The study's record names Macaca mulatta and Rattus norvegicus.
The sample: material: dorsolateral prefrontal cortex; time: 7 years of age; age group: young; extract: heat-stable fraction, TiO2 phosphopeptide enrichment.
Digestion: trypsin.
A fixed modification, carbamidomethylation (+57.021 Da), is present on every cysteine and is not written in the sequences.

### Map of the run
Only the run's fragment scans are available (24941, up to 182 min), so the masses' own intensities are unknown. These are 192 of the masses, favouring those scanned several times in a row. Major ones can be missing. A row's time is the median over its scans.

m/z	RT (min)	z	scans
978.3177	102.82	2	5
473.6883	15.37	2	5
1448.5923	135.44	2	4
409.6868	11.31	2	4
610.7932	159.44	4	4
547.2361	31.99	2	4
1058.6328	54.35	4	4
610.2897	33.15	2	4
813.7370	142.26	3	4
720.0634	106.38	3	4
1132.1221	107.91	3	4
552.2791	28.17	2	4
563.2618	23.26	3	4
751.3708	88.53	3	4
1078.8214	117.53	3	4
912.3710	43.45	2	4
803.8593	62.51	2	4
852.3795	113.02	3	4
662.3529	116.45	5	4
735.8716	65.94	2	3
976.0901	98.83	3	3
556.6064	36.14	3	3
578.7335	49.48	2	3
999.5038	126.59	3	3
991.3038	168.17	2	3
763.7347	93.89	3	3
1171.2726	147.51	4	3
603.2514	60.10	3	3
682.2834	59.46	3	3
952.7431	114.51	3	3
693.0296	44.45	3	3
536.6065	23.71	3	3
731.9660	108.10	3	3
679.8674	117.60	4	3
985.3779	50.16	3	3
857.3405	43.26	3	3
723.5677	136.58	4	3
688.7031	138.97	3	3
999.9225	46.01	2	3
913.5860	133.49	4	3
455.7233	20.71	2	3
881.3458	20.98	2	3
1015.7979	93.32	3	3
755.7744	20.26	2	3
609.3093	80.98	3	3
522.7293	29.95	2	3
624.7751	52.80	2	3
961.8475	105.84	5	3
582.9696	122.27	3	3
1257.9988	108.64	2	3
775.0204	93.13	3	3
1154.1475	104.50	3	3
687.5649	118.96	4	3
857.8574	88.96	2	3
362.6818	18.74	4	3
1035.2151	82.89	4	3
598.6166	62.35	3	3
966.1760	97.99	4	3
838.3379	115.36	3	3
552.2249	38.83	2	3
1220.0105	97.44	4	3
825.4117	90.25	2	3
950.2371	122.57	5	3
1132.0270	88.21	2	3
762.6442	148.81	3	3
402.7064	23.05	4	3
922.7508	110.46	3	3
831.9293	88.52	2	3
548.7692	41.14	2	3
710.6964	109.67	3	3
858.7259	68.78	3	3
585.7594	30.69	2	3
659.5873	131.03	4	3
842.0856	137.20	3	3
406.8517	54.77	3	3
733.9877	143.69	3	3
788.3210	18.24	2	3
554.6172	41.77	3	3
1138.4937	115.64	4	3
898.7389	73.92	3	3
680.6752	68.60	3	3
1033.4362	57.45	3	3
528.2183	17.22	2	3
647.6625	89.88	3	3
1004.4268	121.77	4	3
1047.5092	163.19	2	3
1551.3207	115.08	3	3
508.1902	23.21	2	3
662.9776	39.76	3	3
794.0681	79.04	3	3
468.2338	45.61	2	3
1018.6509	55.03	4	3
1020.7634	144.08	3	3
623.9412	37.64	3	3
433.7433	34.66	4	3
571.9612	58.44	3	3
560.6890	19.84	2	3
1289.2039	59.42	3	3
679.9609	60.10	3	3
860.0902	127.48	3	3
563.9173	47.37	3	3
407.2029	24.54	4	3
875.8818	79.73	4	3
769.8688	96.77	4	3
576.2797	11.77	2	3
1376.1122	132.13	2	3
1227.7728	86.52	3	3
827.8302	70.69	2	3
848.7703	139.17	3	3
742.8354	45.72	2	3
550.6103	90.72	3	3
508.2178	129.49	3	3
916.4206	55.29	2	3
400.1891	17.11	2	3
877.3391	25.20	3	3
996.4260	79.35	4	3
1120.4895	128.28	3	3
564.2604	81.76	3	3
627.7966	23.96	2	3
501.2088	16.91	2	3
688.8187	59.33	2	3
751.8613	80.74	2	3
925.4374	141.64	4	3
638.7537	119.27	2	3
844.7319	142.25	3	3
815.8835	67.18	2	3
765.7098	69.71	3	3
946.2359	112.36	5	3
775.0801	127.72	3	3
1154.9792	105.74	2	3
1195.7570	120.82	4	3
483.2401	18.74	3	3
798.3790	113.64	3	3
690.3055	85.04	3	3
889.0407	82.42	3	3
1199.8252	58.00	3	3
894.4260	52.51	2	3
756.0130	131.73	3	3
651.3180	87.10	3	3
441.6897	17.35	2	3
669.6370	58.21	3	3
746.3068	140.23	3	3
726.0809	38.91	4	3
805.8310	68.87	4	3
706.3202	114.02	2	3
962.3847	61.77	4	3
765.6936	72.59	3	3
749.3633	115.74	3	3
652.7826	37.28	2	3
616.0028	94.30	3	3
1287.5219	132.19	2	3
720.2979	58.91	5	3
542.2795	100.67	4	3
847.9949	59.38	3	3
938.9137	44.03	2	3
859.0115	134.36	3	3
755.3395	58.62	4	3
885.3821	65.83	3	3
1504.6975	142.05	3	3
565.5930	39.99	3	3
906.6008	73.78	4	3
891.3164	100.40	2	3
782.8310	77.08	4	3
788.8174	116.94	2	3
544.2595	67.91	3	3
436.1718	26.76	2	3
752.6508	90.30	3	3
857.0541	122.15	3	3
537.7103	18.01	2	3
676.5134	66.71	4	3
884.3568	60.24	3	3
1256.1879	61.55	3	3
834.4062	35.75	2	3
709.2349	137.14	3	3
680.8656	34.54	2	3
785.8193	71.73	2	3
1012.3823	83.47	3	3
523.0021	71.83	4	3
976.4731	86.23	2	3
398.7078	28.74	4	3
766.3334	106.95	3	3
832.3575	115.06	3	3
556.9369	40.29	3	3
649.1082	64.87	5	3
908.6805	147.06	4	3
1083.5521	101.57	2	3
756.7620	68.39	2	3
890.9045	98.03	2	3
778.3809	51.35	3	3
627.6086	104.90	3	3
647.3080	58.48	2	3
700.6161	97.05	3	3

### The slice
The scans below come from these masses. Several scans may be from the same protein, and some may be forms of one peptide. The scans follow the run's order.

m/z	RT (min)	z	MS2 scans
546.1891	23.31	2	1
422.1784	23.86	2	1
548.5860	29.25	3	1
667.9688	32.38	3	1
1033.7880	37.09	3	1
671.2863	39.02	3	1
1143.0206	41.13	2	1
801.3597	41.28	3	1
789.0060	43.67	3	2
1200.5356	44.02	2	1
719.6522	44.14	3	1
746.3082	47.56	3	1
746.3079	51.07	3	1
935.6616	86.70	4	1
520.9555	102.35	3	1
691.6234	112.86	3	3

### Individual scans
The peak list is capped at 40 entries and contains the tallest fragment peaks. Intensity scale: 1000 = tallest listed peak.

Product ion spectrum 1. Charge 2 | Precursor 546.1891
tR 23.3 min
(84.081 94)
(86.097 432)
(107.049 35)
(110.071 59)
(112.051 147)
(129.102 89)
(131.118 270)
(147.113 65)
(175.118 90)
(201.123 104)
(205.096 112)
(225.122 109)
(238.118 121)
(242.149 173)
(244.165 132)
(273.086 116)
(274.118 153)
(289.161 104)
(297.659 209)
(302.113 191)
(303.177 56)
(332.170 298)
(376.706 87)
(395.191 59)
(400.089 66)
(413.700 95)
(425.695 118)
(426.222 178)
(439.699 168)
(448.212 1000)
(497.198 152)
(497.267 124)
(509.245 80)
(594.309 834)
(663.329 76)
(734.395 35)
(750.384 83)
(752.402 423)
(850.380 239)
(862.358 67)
Proposed peptide: S(+79.97)YS(+79.97)PAHNR, near certain
From: Thyroid hormone receptor-associated protein 3 (THRAP3, A0A5F8ADF5)
Annotation: y5 = 594.309 | y6-H3PO4++ = 332.170 | y5++ = 297.659 | y3 = 426.222 | prec-H3PO4++ = 497.198 | y2 = 289.161 | y7-H3PO4++ = 413.700 | y1 = 175.118 | y6-H3PO4 = 663.329 | b3-H3PO4 = 400.089 | immonium H = 110.071

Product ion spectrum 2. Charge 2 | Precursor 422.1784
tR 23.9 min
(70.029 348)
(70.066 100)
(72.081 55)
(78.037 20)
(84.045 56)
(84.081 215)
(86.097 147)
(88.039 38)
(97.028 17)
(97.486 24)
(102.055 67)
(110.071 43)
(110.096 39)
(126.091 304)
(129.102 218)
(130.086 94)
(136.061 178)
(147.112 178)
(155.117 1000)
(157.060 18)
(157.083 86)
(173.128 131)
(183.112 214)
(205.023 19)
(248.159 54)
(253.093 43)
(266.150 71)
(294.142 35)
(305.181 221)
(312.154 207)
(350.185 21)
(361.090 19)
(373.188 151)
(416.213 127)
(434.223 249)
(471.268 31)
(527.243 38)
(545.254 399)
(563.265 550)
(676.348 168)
Proposed peptide: S(+79.97)LEEGTK, near certain
From: Adducin 2 (ADD2, F7CGX1)
Annotation: y5 = 563.265 | y5-H2O = 545.254 | y4 = 434.223 | y3 = 305.181 | y1-H2O = 129.102 | immonium K-NH3 = 84.081 | b2-H3PO4 = 183.112 | b3-H3PO4 = 312.154 | y1 = 147.112 | y6 = 676.348 | prec-H3PO4++ = 373.188 | immonium L/I = 86.097 | y4-H2O = 416.213 | y1-NH3 = 130.086 | immonium E = 102.055 | immonium E-H2O = 84.045 | y2 = 248.159 | a2 = 253.093

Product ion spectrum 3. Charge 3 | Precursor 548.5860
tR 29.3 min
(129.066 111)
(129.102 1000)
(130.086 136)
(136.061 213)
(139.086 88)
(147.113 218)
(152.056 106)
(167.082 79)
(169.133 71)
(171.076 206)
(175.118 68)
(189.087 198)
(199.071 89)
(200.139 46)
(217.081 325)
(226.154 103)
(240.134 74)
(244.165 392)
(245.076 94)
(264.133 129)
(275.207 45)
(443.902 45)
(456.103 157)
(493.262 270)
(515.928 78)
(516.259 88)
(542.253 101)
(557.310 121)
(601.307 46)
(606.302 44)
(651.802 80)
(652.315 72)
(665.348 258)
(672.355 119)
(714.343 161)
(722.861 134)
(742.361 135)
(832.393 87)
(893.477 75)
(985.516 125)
Proposed peptide: TDSEKPFRGSQS(+79.97)PK, likely or TDSEKPFRGS(+79.97)QSPK, long shot
The site of the modification is ambiguous.
From: Thyroid hormone receptor-associated protein 3 (THRAP3, A0A5F8ADF5)
Annotation for the leading candidate: y1-H2O = 129.102 | y2 = 244.165 | b2 = 217.081 | y9-H3PO4++ = 493.262 | y12-H3PO4++ = 665.348 | y1 = 147.113 | a2 = 189.087 | y12++ = 714.343 | y1-NH3 = 130.086 | y13-H3PO4++ = 722.861 | y9-H3PO4 = 985.516 | y10-H3PO4++ = 557.310 | y2-H2O = 226.154 | y9++ = 542.253 | b2-H2O = 199.071 | prec-H3PO4+++ M+1 = 516.259 | b12-H3PO4++ = 651.802 | prec-H3PO4+++ = 515.928 | y10++ = 606.302

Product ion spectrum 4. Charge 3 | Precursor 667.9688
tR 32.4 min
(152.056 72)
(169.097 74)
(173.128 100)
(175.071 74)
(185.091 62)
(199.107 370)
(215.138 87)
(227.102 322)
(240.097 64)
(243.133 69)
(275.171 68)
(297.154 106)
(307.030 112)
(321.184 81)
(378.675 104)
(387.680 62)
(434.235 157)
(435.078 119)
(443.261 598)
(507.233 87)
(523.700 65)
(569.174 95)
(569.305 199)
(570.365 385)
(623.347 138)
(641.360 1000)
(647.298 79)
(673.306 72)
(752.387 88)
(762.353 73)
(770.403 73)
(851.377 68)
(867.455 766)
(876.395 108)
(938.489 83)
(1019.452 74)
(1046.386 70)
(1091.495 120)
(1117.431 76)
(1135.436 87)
Proposed peptide: SST(+79.97)PSHGQTTAPEPTPAQK, toss-up or SSTPS(+79.97)HGQTTAPEPTPAQK, long shot or SSTPSHGQT(+79.97)TAPEPTPAQK, long shot
The site of the modification is ambiguous.
From: B-cell CLL/lymphoma 9 protein (BCL9, F7D4Z2), if the peptide is right
Annotation for the leading candidate: y6 = 641.360 | y8 = 867.455 | y4 = 443.261 | int PT = 199.107 | int PE = 227.102 | y8++ = 434.235 | y6-H2O = 623.347 | int PAQ = 297.154 | y7-H2O = 752.387 | int PSHGQ = 507.233 | b11 = 1135.436 | y9 = 938.489 | y6++ = 321.184 | b11-H2O = 1117.431 | int AP = 169.097 | b2 = 175.071 | y7 = 770.403 | b10-H2O = 1046.386 | y2 = 275.171 | b10-H2O++ = 523.700 | int PS = 185.091

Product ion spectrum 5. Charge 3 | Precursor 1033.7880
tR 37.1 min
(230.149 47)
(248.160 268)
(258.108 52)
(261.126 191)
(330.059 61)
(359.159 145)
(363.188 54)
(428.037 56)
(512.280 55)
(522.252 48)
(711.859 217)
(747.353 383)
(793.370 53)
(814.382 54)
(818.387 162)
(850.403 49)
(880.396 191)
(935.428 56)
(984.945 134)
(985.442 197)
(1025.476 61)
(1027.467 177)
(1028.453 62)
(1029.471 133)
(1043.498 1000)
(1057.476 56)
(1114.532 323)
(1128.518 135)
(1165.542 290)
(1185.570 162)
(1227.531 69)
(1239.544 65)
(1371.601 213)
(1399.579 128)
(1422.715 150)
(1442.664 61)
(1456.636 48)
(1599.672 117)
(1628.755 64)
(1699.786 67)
Proposed peptide: DSRPSQAAGDNQGDEAKDQTFSGGTSQDTK with an M+1 precursor, very likely
From: Thyroid hormone receptor-associated protein 3 (THRAP3, A0A5F8ADF5)
Annotation: y2 = 248.160 | y13 = 1371.601 | b10 = 985.442 | y9 = 880.396 | y10 = 1027.467 | y11 = 1128.518 | b14 = 1399.579 | b16 = 1599.672 | b12 = 1227.531 | y16 = 1699.786 | y12-NH3 = 1239.544 | y20++ = 1057.476 | y3 = 363.188 | y8 = 793.370 | y16++ = 850.403 | y2-H2O = 230.149

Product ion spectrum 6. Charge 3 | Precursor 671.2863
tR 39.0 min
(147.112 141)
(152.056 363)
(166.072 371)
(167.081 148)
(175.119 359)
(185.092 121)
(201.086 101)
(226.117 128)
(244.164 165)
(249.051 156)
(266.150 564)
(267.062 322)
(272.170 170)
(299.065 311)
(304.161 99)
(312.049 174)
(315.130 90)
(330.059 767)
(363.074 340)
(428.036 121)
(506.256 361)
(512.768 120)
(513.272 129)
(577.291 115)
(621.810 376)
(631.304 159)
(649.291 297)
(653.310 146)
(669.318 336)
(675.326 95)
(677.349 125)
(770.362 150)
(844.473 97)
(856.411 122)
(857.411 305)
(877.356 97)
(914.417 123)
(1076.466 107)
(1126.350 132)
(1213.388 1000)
Proposed peptide: S(+79.97)PVGKS(+79.97)PPSTGSTYGSSQK, toss-up or S(+79.97)PVGKSPPS(+79.97)TGSTYGSSQK, long shot or SPVGKS(+79.97)PPS(+79.97)TGSTYGSSQK, long shot
The site of the modification is ambiguous.
From: Thyroid hormone receptor-associated protein 3 (THRAP3, A0A5F8ADF5)
Annotation for the leading candidate: b3-H3PO4 = 266.150 | y5 = 506.256 | y6 = 669.318 | y7 = 770.362 | b2-H3PO4 = 167.081 | y1 = 147.112 | y9 = 914.417

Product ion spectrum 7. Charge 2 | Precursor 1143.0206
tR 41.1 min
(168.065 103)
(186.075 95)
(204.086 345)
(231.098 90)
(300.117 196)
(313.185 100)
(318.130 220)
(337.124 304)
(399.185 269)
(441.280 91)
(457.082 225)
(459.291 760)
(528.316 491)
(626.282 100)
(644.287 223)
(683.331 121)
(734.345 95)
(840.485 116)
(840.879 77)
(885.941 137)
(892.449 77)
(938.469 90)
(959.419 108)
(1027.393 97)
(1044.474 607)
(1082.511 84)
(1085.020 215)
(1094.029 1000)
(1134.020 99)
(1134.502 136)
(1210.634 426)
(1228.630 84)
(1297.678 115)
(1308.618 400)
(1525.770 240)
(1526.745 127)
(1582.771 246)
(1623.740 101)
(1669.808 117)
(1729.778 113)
Proposed peptide: TESVTSGPMSPEGSPSKS(+79.97)PSKK, very likely
From: Adducin 2 (ADD2, F7CGX1)
Annotation: prec-H3PO4++ = 1094.029 | y4 = 459.291 | y5-H3PO4 = 528.316 | y12-H3PO4 = 1210.634 | y12 = 1308.618 | b4-H2O = 399.185 | y16-H3PO4 = 1582.771 | y15-H3PO4 = 1525.770 | b7-H2O = 644.287 | b3 = 318.130 | b3-H2O = 300.117 | y18-H3PO4++ = 885.941 | prec-NH3++ = 1134.502 | y17-H3PO4 = 1669.808 | y8-H3PO4 = 840.485 | y13-H3PO4 = 1297.678 | b10-H2O = 959.419 | y15 = 1623.740 | y5 = 626.282 | int PSK = 313.185 | prec-H2O++ = 1134.020 | y4-H2O = 441.280 | y8 = 938.469 | b2 = 231.098 | y10 = 1082.511 | y16++ = 840.879

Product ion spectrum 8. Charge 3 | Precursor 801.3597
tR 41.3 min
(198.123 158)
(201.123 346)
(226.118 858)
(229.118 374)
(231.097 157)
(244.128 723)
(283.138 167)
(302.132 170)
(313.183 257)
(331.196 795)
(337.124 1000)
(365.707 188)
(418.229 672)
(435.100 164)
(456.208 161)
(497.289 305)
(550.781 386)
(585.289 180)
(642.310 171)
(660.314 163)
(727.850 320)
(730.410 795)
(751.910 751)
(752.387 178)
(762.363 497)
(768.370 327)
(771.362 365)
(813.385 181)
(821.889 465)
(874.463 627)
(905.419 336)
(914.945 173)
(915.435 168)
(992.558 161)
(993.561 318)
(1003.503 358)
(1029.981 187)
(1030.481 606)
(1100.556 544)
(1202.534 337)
Proposed peptide: DKTESVTSGPMS(+79.97)PEGSPSKSPSK with an M+2 precursor, near certain
From: Adducin 2 (ADD2, F7CGX1)
Annotation: b2-H2O = 226.118 | y3 = 331.196 | y7 = 730.410 | b2 = 244.128 | y4 = 418.229 | y9 = 874.463 | y21-H3PO4++ M+1 = 1030.481 | y11 = 1100.556 | y17-H3PO4++ = 821.889 | y11++ = 550.781 | y16-H3PO4++ = 771.362 | y10 = 1003.503 | int VT = 201.123 | b12-H3PO4 = 1202.534 | b9 = 905.419 | y15-H3PO4++ = 727.850 | y3-H2O = 313.183 | y7++ = 365.707 | y21-H3PO4++ = 1029.981 | y12-H3PO4++ = 585.289 | y19-H3PO4++ = 914.945 | b6-H2O = 642.310 | b6 = 660.314 | b4-H2O = 456.208 | int TE = 231.097

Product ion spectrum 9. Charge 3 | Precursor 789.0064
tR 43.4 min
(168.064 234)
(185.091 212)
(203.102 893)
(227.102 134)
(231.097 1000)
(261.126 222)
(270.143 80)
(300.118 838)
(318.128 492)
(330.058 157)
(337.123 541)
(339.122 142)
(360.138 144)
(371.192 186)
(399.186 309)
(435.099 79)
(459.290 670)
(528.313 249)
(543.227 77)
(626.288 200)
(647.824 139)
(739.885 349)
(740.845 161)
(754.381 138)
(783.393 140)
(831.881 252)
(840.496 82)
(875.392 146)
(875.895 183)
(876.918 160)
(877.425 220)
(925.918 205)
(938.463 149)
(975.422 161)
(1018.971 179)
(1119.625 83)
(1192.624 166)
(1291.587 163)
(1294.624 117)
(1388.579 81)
Compared with scan 7, the neutral mass is about 79.97 Da heavier. Recurring here: that scan's b2, b3, y4, y5 and y8. Moved by the same mass: scan 7's y12 to 1388.579.
Proposed peptide: TESVTSGPMSPEGS(+79.97)PSKS(+79.97)PSKK, very likely
From: Adducin 2 (ADD2, F7CGX1)
Annotation: b2 = 231.097 | a2 = 203.102 | b3-H2O = 300.118 | y4 = 459.290 | b3 = 318.128 | b4-H2O = 399.186 | y16-H3PO4++ = 831.881 | y5-H3PO4 = 528.313 | int SP = 185.091 | y18-H3PO4++ = 925.918 | y5 = 626.288 | y17-H3PO4++ M+1 = 875.895 | y20-H3PO4++ = 1018.971 | y8 = 938.463 | y17-H3PO4++ = 875.392 | y6 = 754.381 | int PE = 227.102 | y8-H3PO4 = 840.496 | y12 = 1388.579

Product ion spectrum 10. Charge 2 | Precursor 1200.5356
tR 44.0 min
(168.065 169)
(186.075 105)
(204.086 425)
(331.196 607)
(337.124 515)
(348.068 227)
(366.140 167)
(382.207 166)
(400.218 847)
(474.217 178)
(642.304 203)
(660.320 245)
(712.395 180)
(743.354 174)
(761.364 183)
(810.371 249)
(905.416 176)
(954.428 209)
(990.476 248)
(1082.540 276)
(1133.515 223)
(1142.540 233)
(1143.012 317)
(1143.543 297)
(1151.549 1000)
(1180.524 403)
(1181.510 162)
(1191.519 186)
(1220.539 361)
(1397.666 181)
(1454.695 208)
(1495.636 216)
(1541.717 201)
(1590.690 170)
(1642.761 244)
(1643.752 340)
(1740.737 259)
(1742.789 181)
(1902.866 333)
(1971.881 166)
Proposed peptide: DKTESVTSGPMSPEGSPSKS(+79.97)PSK, very likely
From: Adducin 2 (ADD2, F7CGX1)
Annotation: prec-H3PO4++ = 1151.549 | y4-H3PO4 = 400.218 | y3 = 331.196 | y11 = 1180.524 | b12 = 1220.539 | y17-H3PO4 M+1 = 1643.752 | b19 = 1902.866 | y22++ = 1143.012 | y11-H3PO4 = 1082.540 | y17 = 1740.737 | y7 = 810.371 | b6 = 660.320 | y17-H3PO4 = 1642.761 | b11 = 1133.515 | y14 = 1495.636 | y9 = 954.428 | y15-H3PO4 = 1454.695 | b6-H2O = 642.304 | y16-H3PO4 = 1541.717 | prec-H2O++ = 1191.519 | b7 = 761.364 | y14-H3PO4 = 1397.666 | y7-H3PO4 = 712.395 | b4 = 474.217 | b9 = 905.416 | b7-H2O = 743.354 | b16 = 1590.690 | b20-H3PO4 = 1971.881

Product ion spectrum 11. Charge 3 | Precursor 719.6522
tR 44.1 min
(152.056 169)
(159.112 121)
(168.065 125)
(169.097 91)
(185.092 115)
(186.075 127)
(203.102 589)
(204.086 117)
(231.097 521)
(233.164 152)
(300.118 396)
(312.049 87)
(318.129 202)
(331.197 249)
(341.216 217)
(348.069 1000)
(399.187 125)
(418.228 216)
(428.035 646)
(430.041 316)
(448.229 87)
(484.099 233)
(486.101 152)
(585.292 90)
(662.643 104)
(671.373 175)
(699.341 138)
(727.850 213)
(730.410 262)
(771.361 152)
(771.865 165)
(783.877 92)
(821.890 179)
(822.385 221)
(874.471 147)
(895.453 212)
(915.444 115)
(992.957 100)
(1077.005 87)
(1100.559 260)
Against scan 7, the neutral mass is about 128.09 Da lighter. Shared peaks include scan 7's b2 and b3. Shifted by that mass: that scan's y4 to 331.197 (y3 here).
Proposed peptide: TESVTSGPMS(+79.97)PEGSPSKSPSK, near certain
From: Adducin 2 (ADD2, F7CGX1)
Annotation: a2 = 203.102 | b2 = 231.097 | b3-H2O = 300.118 | y7 = 730.410 | y11 = 1100.559 | y3 = 331.197 | y17-H3PO4++ M+1 = 822.385 | y4 = 418.228 | y15-H3PO4++ = 727.850 | b3 = 318.129 | y17-H3PO4++ = 821.890 | y16-H3PO4++ M+1 = 771.865 | y16-H3PO4++ = 771.361 | y9 = 874.471 | y14-H3PO4++ = 699.341 | b4-H2O = 399.187 | int SP = 185.092 | y12-H3PO4++ = 585.292

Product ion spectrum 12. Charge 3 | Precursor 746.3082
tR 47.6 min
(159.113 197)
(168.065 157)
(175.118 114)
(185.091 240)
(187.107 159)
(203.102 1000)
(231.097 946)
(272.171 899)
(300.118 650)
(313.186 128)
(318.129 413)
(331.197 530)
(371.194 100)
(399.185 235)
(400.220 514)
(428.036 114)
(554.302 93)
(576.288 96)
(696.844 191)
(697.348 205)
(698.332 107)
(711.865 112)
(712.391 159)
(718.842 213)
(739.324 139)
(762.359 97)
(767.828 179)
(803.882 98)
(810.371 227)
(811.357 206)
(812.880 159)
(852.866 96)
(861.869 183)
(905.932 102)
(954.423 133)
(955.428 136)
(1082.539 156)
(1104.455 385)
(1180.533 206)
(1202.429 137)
Against scan 11, this peptide measures about 79.97 Da heavier. Recurring here: that scan's b2, b3 and y3. Shifted by that mass: scan 11's y7 to 810.371, y9 to 954.423, y11 to 1180.533.
Proposed peptide: TESVTSGPMS(+79.97)PEGSPSKS(+79.97)PSK, very likely or TESVTSGPMS(+79.97)PEGSPSKSPS(+79.97)K, long shot
The site of the modification is ambiguous.
From: Adducin 2 (ADD2, F7CGX1)
Annotation for the leading candidate: a2 = 203.102 | b2 = 231.097 | b3-H2O = 300.118 | y3 = 331.197 | y4-H3PO4 = 400.220 | b3 = 318.129 | int SP = 185.091 | b4-H2O = 399.185 | y7 = 810.371 | y11 = 1180.533 | y16-H3PO4++ = 811.357 | int SV-CO = 159.113 | y17-H3PO4++ = 861.869 | y15-H3PO4++ = 767.828 | int SV = 187.107 | y7-H3PO4 = 712.391 | y11-H3PO4 = 1082.539 | y14-H3PO4++ = 739.324 | y9 M+1 = 955.428 | y9 = 954.423 | y3-H2O = 313.186

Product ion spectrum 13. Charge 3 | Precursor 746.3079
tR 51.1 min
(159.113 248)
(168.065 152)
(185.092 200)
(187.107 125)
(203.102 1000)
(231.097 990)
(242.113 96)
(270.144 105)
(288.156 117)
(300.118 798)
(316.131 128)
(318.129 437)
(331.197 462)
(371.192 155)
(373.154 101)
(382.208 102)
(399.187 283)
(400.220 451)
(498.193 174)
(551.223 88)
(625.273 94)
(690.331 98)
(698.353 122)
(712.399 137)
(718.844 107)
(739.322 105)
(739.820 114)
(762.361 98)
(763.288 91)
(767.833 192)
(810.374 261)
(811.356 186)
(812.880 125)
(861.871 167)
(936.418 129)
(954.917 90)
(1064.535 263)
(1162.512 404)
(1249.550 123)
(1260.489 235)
The same precursor as scan 12, but 4 min later. A modification may sit on another residue here, which would move the fragments between the two sites. Shared peaks include scan 12's b2, b3, y3 and y7.
Proposed peptide: TESVTSGPMSPEGS(+79.97)PSKS(+79.97)PSK, very likely
From: Adducin 2 (ADD2, F7CGX1)
Annotation: a2 = 203.102 | b2 = 231.097 | b3-H2O = 300.118 | y3 = 331.197 | y4-H3PO4 = 400.220 | b3 = 318.129 | y11-H3PO4 = 1162.512 | b4-H2O = 399.187 | y7 = 810.374 | int SV-CO = 159.113 | y11 = 1260.489 | int SP = 185.092 | y15-H3PO4++ = 767.833 | y16-H3PO4++ = 811.356 | y4 = 498.193 | y17-H3PO4++ = 861.871 | y7-H3PO4 = 712.399 | y9-H3PO4 = 936.418 | int PMS = 316.131 | int SV = 187.107 | y12-H3PO4 = 1249.550 | int SVT = 288.156 | y14-H3PO4++ M+1 = 739.820 | y14-H3PO4++ = 739.322 | int SVT-H2O = 270.144 | int SGPM = 373.154 | int SGP = 242.113 | y12-H3PO4++ = 625.273 | y19-H3PO4++ = 954.917

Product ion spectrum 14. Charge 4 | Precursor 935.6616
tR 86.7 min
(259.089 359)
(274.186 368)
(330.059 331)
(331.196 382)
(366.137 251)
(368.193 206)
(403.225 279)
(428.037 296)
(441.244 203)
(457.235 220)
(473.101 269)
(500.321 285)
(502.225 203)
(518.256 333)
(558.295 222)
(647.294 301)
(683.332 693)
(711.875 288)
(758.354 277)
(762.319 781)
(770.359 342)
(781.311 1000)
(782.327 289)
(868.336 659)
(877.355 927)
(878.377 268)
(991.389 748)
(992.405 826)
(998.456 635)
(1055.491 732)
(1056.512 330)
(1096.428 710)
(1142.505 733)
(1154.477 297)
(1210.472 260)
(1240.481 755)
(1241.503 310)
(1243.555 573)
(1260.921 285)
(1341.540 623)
Proposed peptide: GLSQMTTSADTDVDTSKDKTESVTSGPMSPEGS(+79.97)PSK with an M+1 precursor, toss-up
From: Adducin 2 (ADD2, F7CGX1), if the peptide is right
Annotation: y7 = 781.311 | y19-NH3++ = 992.405 | y12 = 1240.481 | y12-H3PO4 = 1142.505 | y11-H3PO4 = 1055.491 | y10 = 1096.428 | y7-H3PO4 = 683.332 | y8 = 868.336 | y10-H3PO4 = 998.456 | y13 = 1341.540 | y13-H3PO4 = 1243.555 | y3 = 331.196 | y8-H3PO4 = 770.359 | y5-H3PO4 = 457.235 | b4-H2O = 368.193

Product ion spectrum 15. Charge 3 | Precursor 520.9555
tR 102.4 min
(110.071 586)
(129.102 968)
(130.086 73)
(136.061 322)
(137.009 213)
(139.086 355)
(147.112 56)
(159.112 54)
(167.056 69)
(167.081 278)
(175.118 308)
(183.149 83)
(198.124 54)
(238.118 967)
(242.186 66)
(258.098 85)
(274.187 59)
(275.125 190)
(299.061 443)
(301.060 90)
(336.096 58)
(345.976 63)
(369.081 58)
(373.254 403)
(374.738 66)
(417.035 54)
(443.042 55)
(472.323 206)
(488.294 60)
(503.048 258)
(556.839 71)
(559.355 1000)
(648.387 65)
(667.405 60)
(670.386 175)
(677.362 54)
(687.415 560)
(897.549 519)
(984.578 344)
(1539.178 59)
Proposed peptide: S(+79.97)PALKSPLQSVVVR, near certain
From: Thyroid hormone receptor-associated protein 3 (THRAP3, A0A5F8ADF5)
Annotation: y5 = 559.355 | b3-H3PO4 = 238.118 | y6 = 687.415 | y8 = 897.549 | y3 = 373.254 | y9 = 984.578 | y1 = 175.118 | b2-H3PO4 = 167.081 | y4 = 472.323 | y6-NH3 = 670.386 | y10++ = 556.839 | int LK = 242.186 | prec-H3PO4+++ = 488.294 | y2 = 274.187 | b3 = 336.096

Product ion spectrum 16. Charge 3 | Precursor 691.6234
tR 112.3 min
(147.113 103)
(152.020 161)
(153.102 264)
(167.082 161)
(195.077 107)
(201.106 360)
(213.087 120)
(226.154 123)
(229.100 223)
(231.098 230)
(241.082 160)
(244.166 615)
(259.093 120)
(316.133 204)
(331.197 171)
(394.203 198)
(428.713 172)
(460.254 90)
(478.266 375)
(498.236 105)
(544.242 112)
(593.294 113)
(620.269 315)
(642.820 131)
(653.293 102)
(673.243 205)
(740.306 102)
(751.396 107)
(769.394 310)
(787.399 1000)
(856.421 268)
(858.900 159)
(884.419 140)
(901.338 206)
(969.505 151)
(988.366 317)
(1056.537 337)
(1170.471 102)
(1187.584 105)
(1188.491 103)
Proposed peptide: APS(+79.97)WRDS(+79.97)GSLSHLTENR, toss-up or APS(+79.97)WRDSGS(+79.97)LSHLTENR, long shot or APSWRDS(+79.97)GS(+79.97)LSHLTENR, long shot
The site of the modification is ambiguous.
From: Synaptotagmin 14 (SYT14, A0A5F8AAH1)
Annotation for the leading candidate: y9 = 1056.537 | y6 = 769.394 | y7 = 856.421 | y7++ = 428.713 | y8 = 969.505

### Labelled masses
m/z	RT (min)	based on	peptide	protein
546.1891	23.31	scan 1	S(+79.97)YS(+79.97)PAHNR	THRAP3
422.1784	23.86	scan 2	S(+79.97)LEEGTK	ADD2
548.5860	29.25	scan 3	TDSEKPFRGSQS(+79.97)PK (site uncertain)	THRAP3
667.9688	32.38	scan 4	SST(+79.97)PSHGQTTAPEPTPAQK (only a guess)	BCL9, if the peptide is right
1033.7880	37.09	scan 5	DSRPSQAAGDNQGDEAKDQTFSGGTSQDTK with an M+1 precursor	THRAP3
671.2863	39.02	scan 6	S(+79.97)PVGKS(+79.97)PPSTGSTYGSSQK (site uncertain)	THRAP3
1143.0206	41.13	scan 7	TESVTSGPMSPEGSPSKS(+79.97)PSKK	ADD2
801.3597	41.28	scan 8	DKTESVTSGPMS(+79.97)PEGSPSKSPSK with an M+2 precursor	ADD2
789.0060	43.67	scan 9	TESVTSGPMSPEGS(+79.97)PSKS(+79.97)PSKK	ADD2
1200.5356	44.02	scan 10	DKTESVTSGPMSPEGSPSKS(+79.97)PSK	ADD2
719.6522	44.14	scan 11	TESVTSGPMS(+79.97)PEGSPSKSPSK	ADD2
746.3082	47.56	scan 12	TESVTSGPMS(+79.97)PEGSPSKS(+79.97)PSK (site uncertain)	ADD2
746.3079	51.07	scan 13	TESVTSGPMSPEGS(+79.97)PSKS(+79.97)PSK	ADD2
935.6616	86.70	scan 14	GLSQMTTSADTDVDTSKDKTESVTSGPMSPEGS(+79.97)PSK with an M+1 precursor (uncertain)	ADD2, if the peptide is right
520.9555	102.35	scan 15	S(+79.97)PALKSPLQSVVVR	THRAP3
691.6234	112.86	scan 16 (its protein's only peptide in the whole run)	APS(+79.97)WRDS(+79.97)GSLSHLTENR (site uncertain)	SYT14 (rests on one peptide)

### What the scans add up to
- Scans 1, 3, 5, 6 and 15: 5 peptides of Thyroid hormone receptor-associated protein 3 (THRAP3, A0A5F8ADF5). These scans cover residues 53-60, 186-215, 248-261, 315-333 and 397-410 of its 955 residues.
- Scans 2, 7, 8, 9, 10, 11, 12 and 13: 4 peptides of Adducin 2 (ADD2, F7CGX1). These scans cover residues 621-627 and 682-705 of its 726 residues. Scan 14 may belong here too.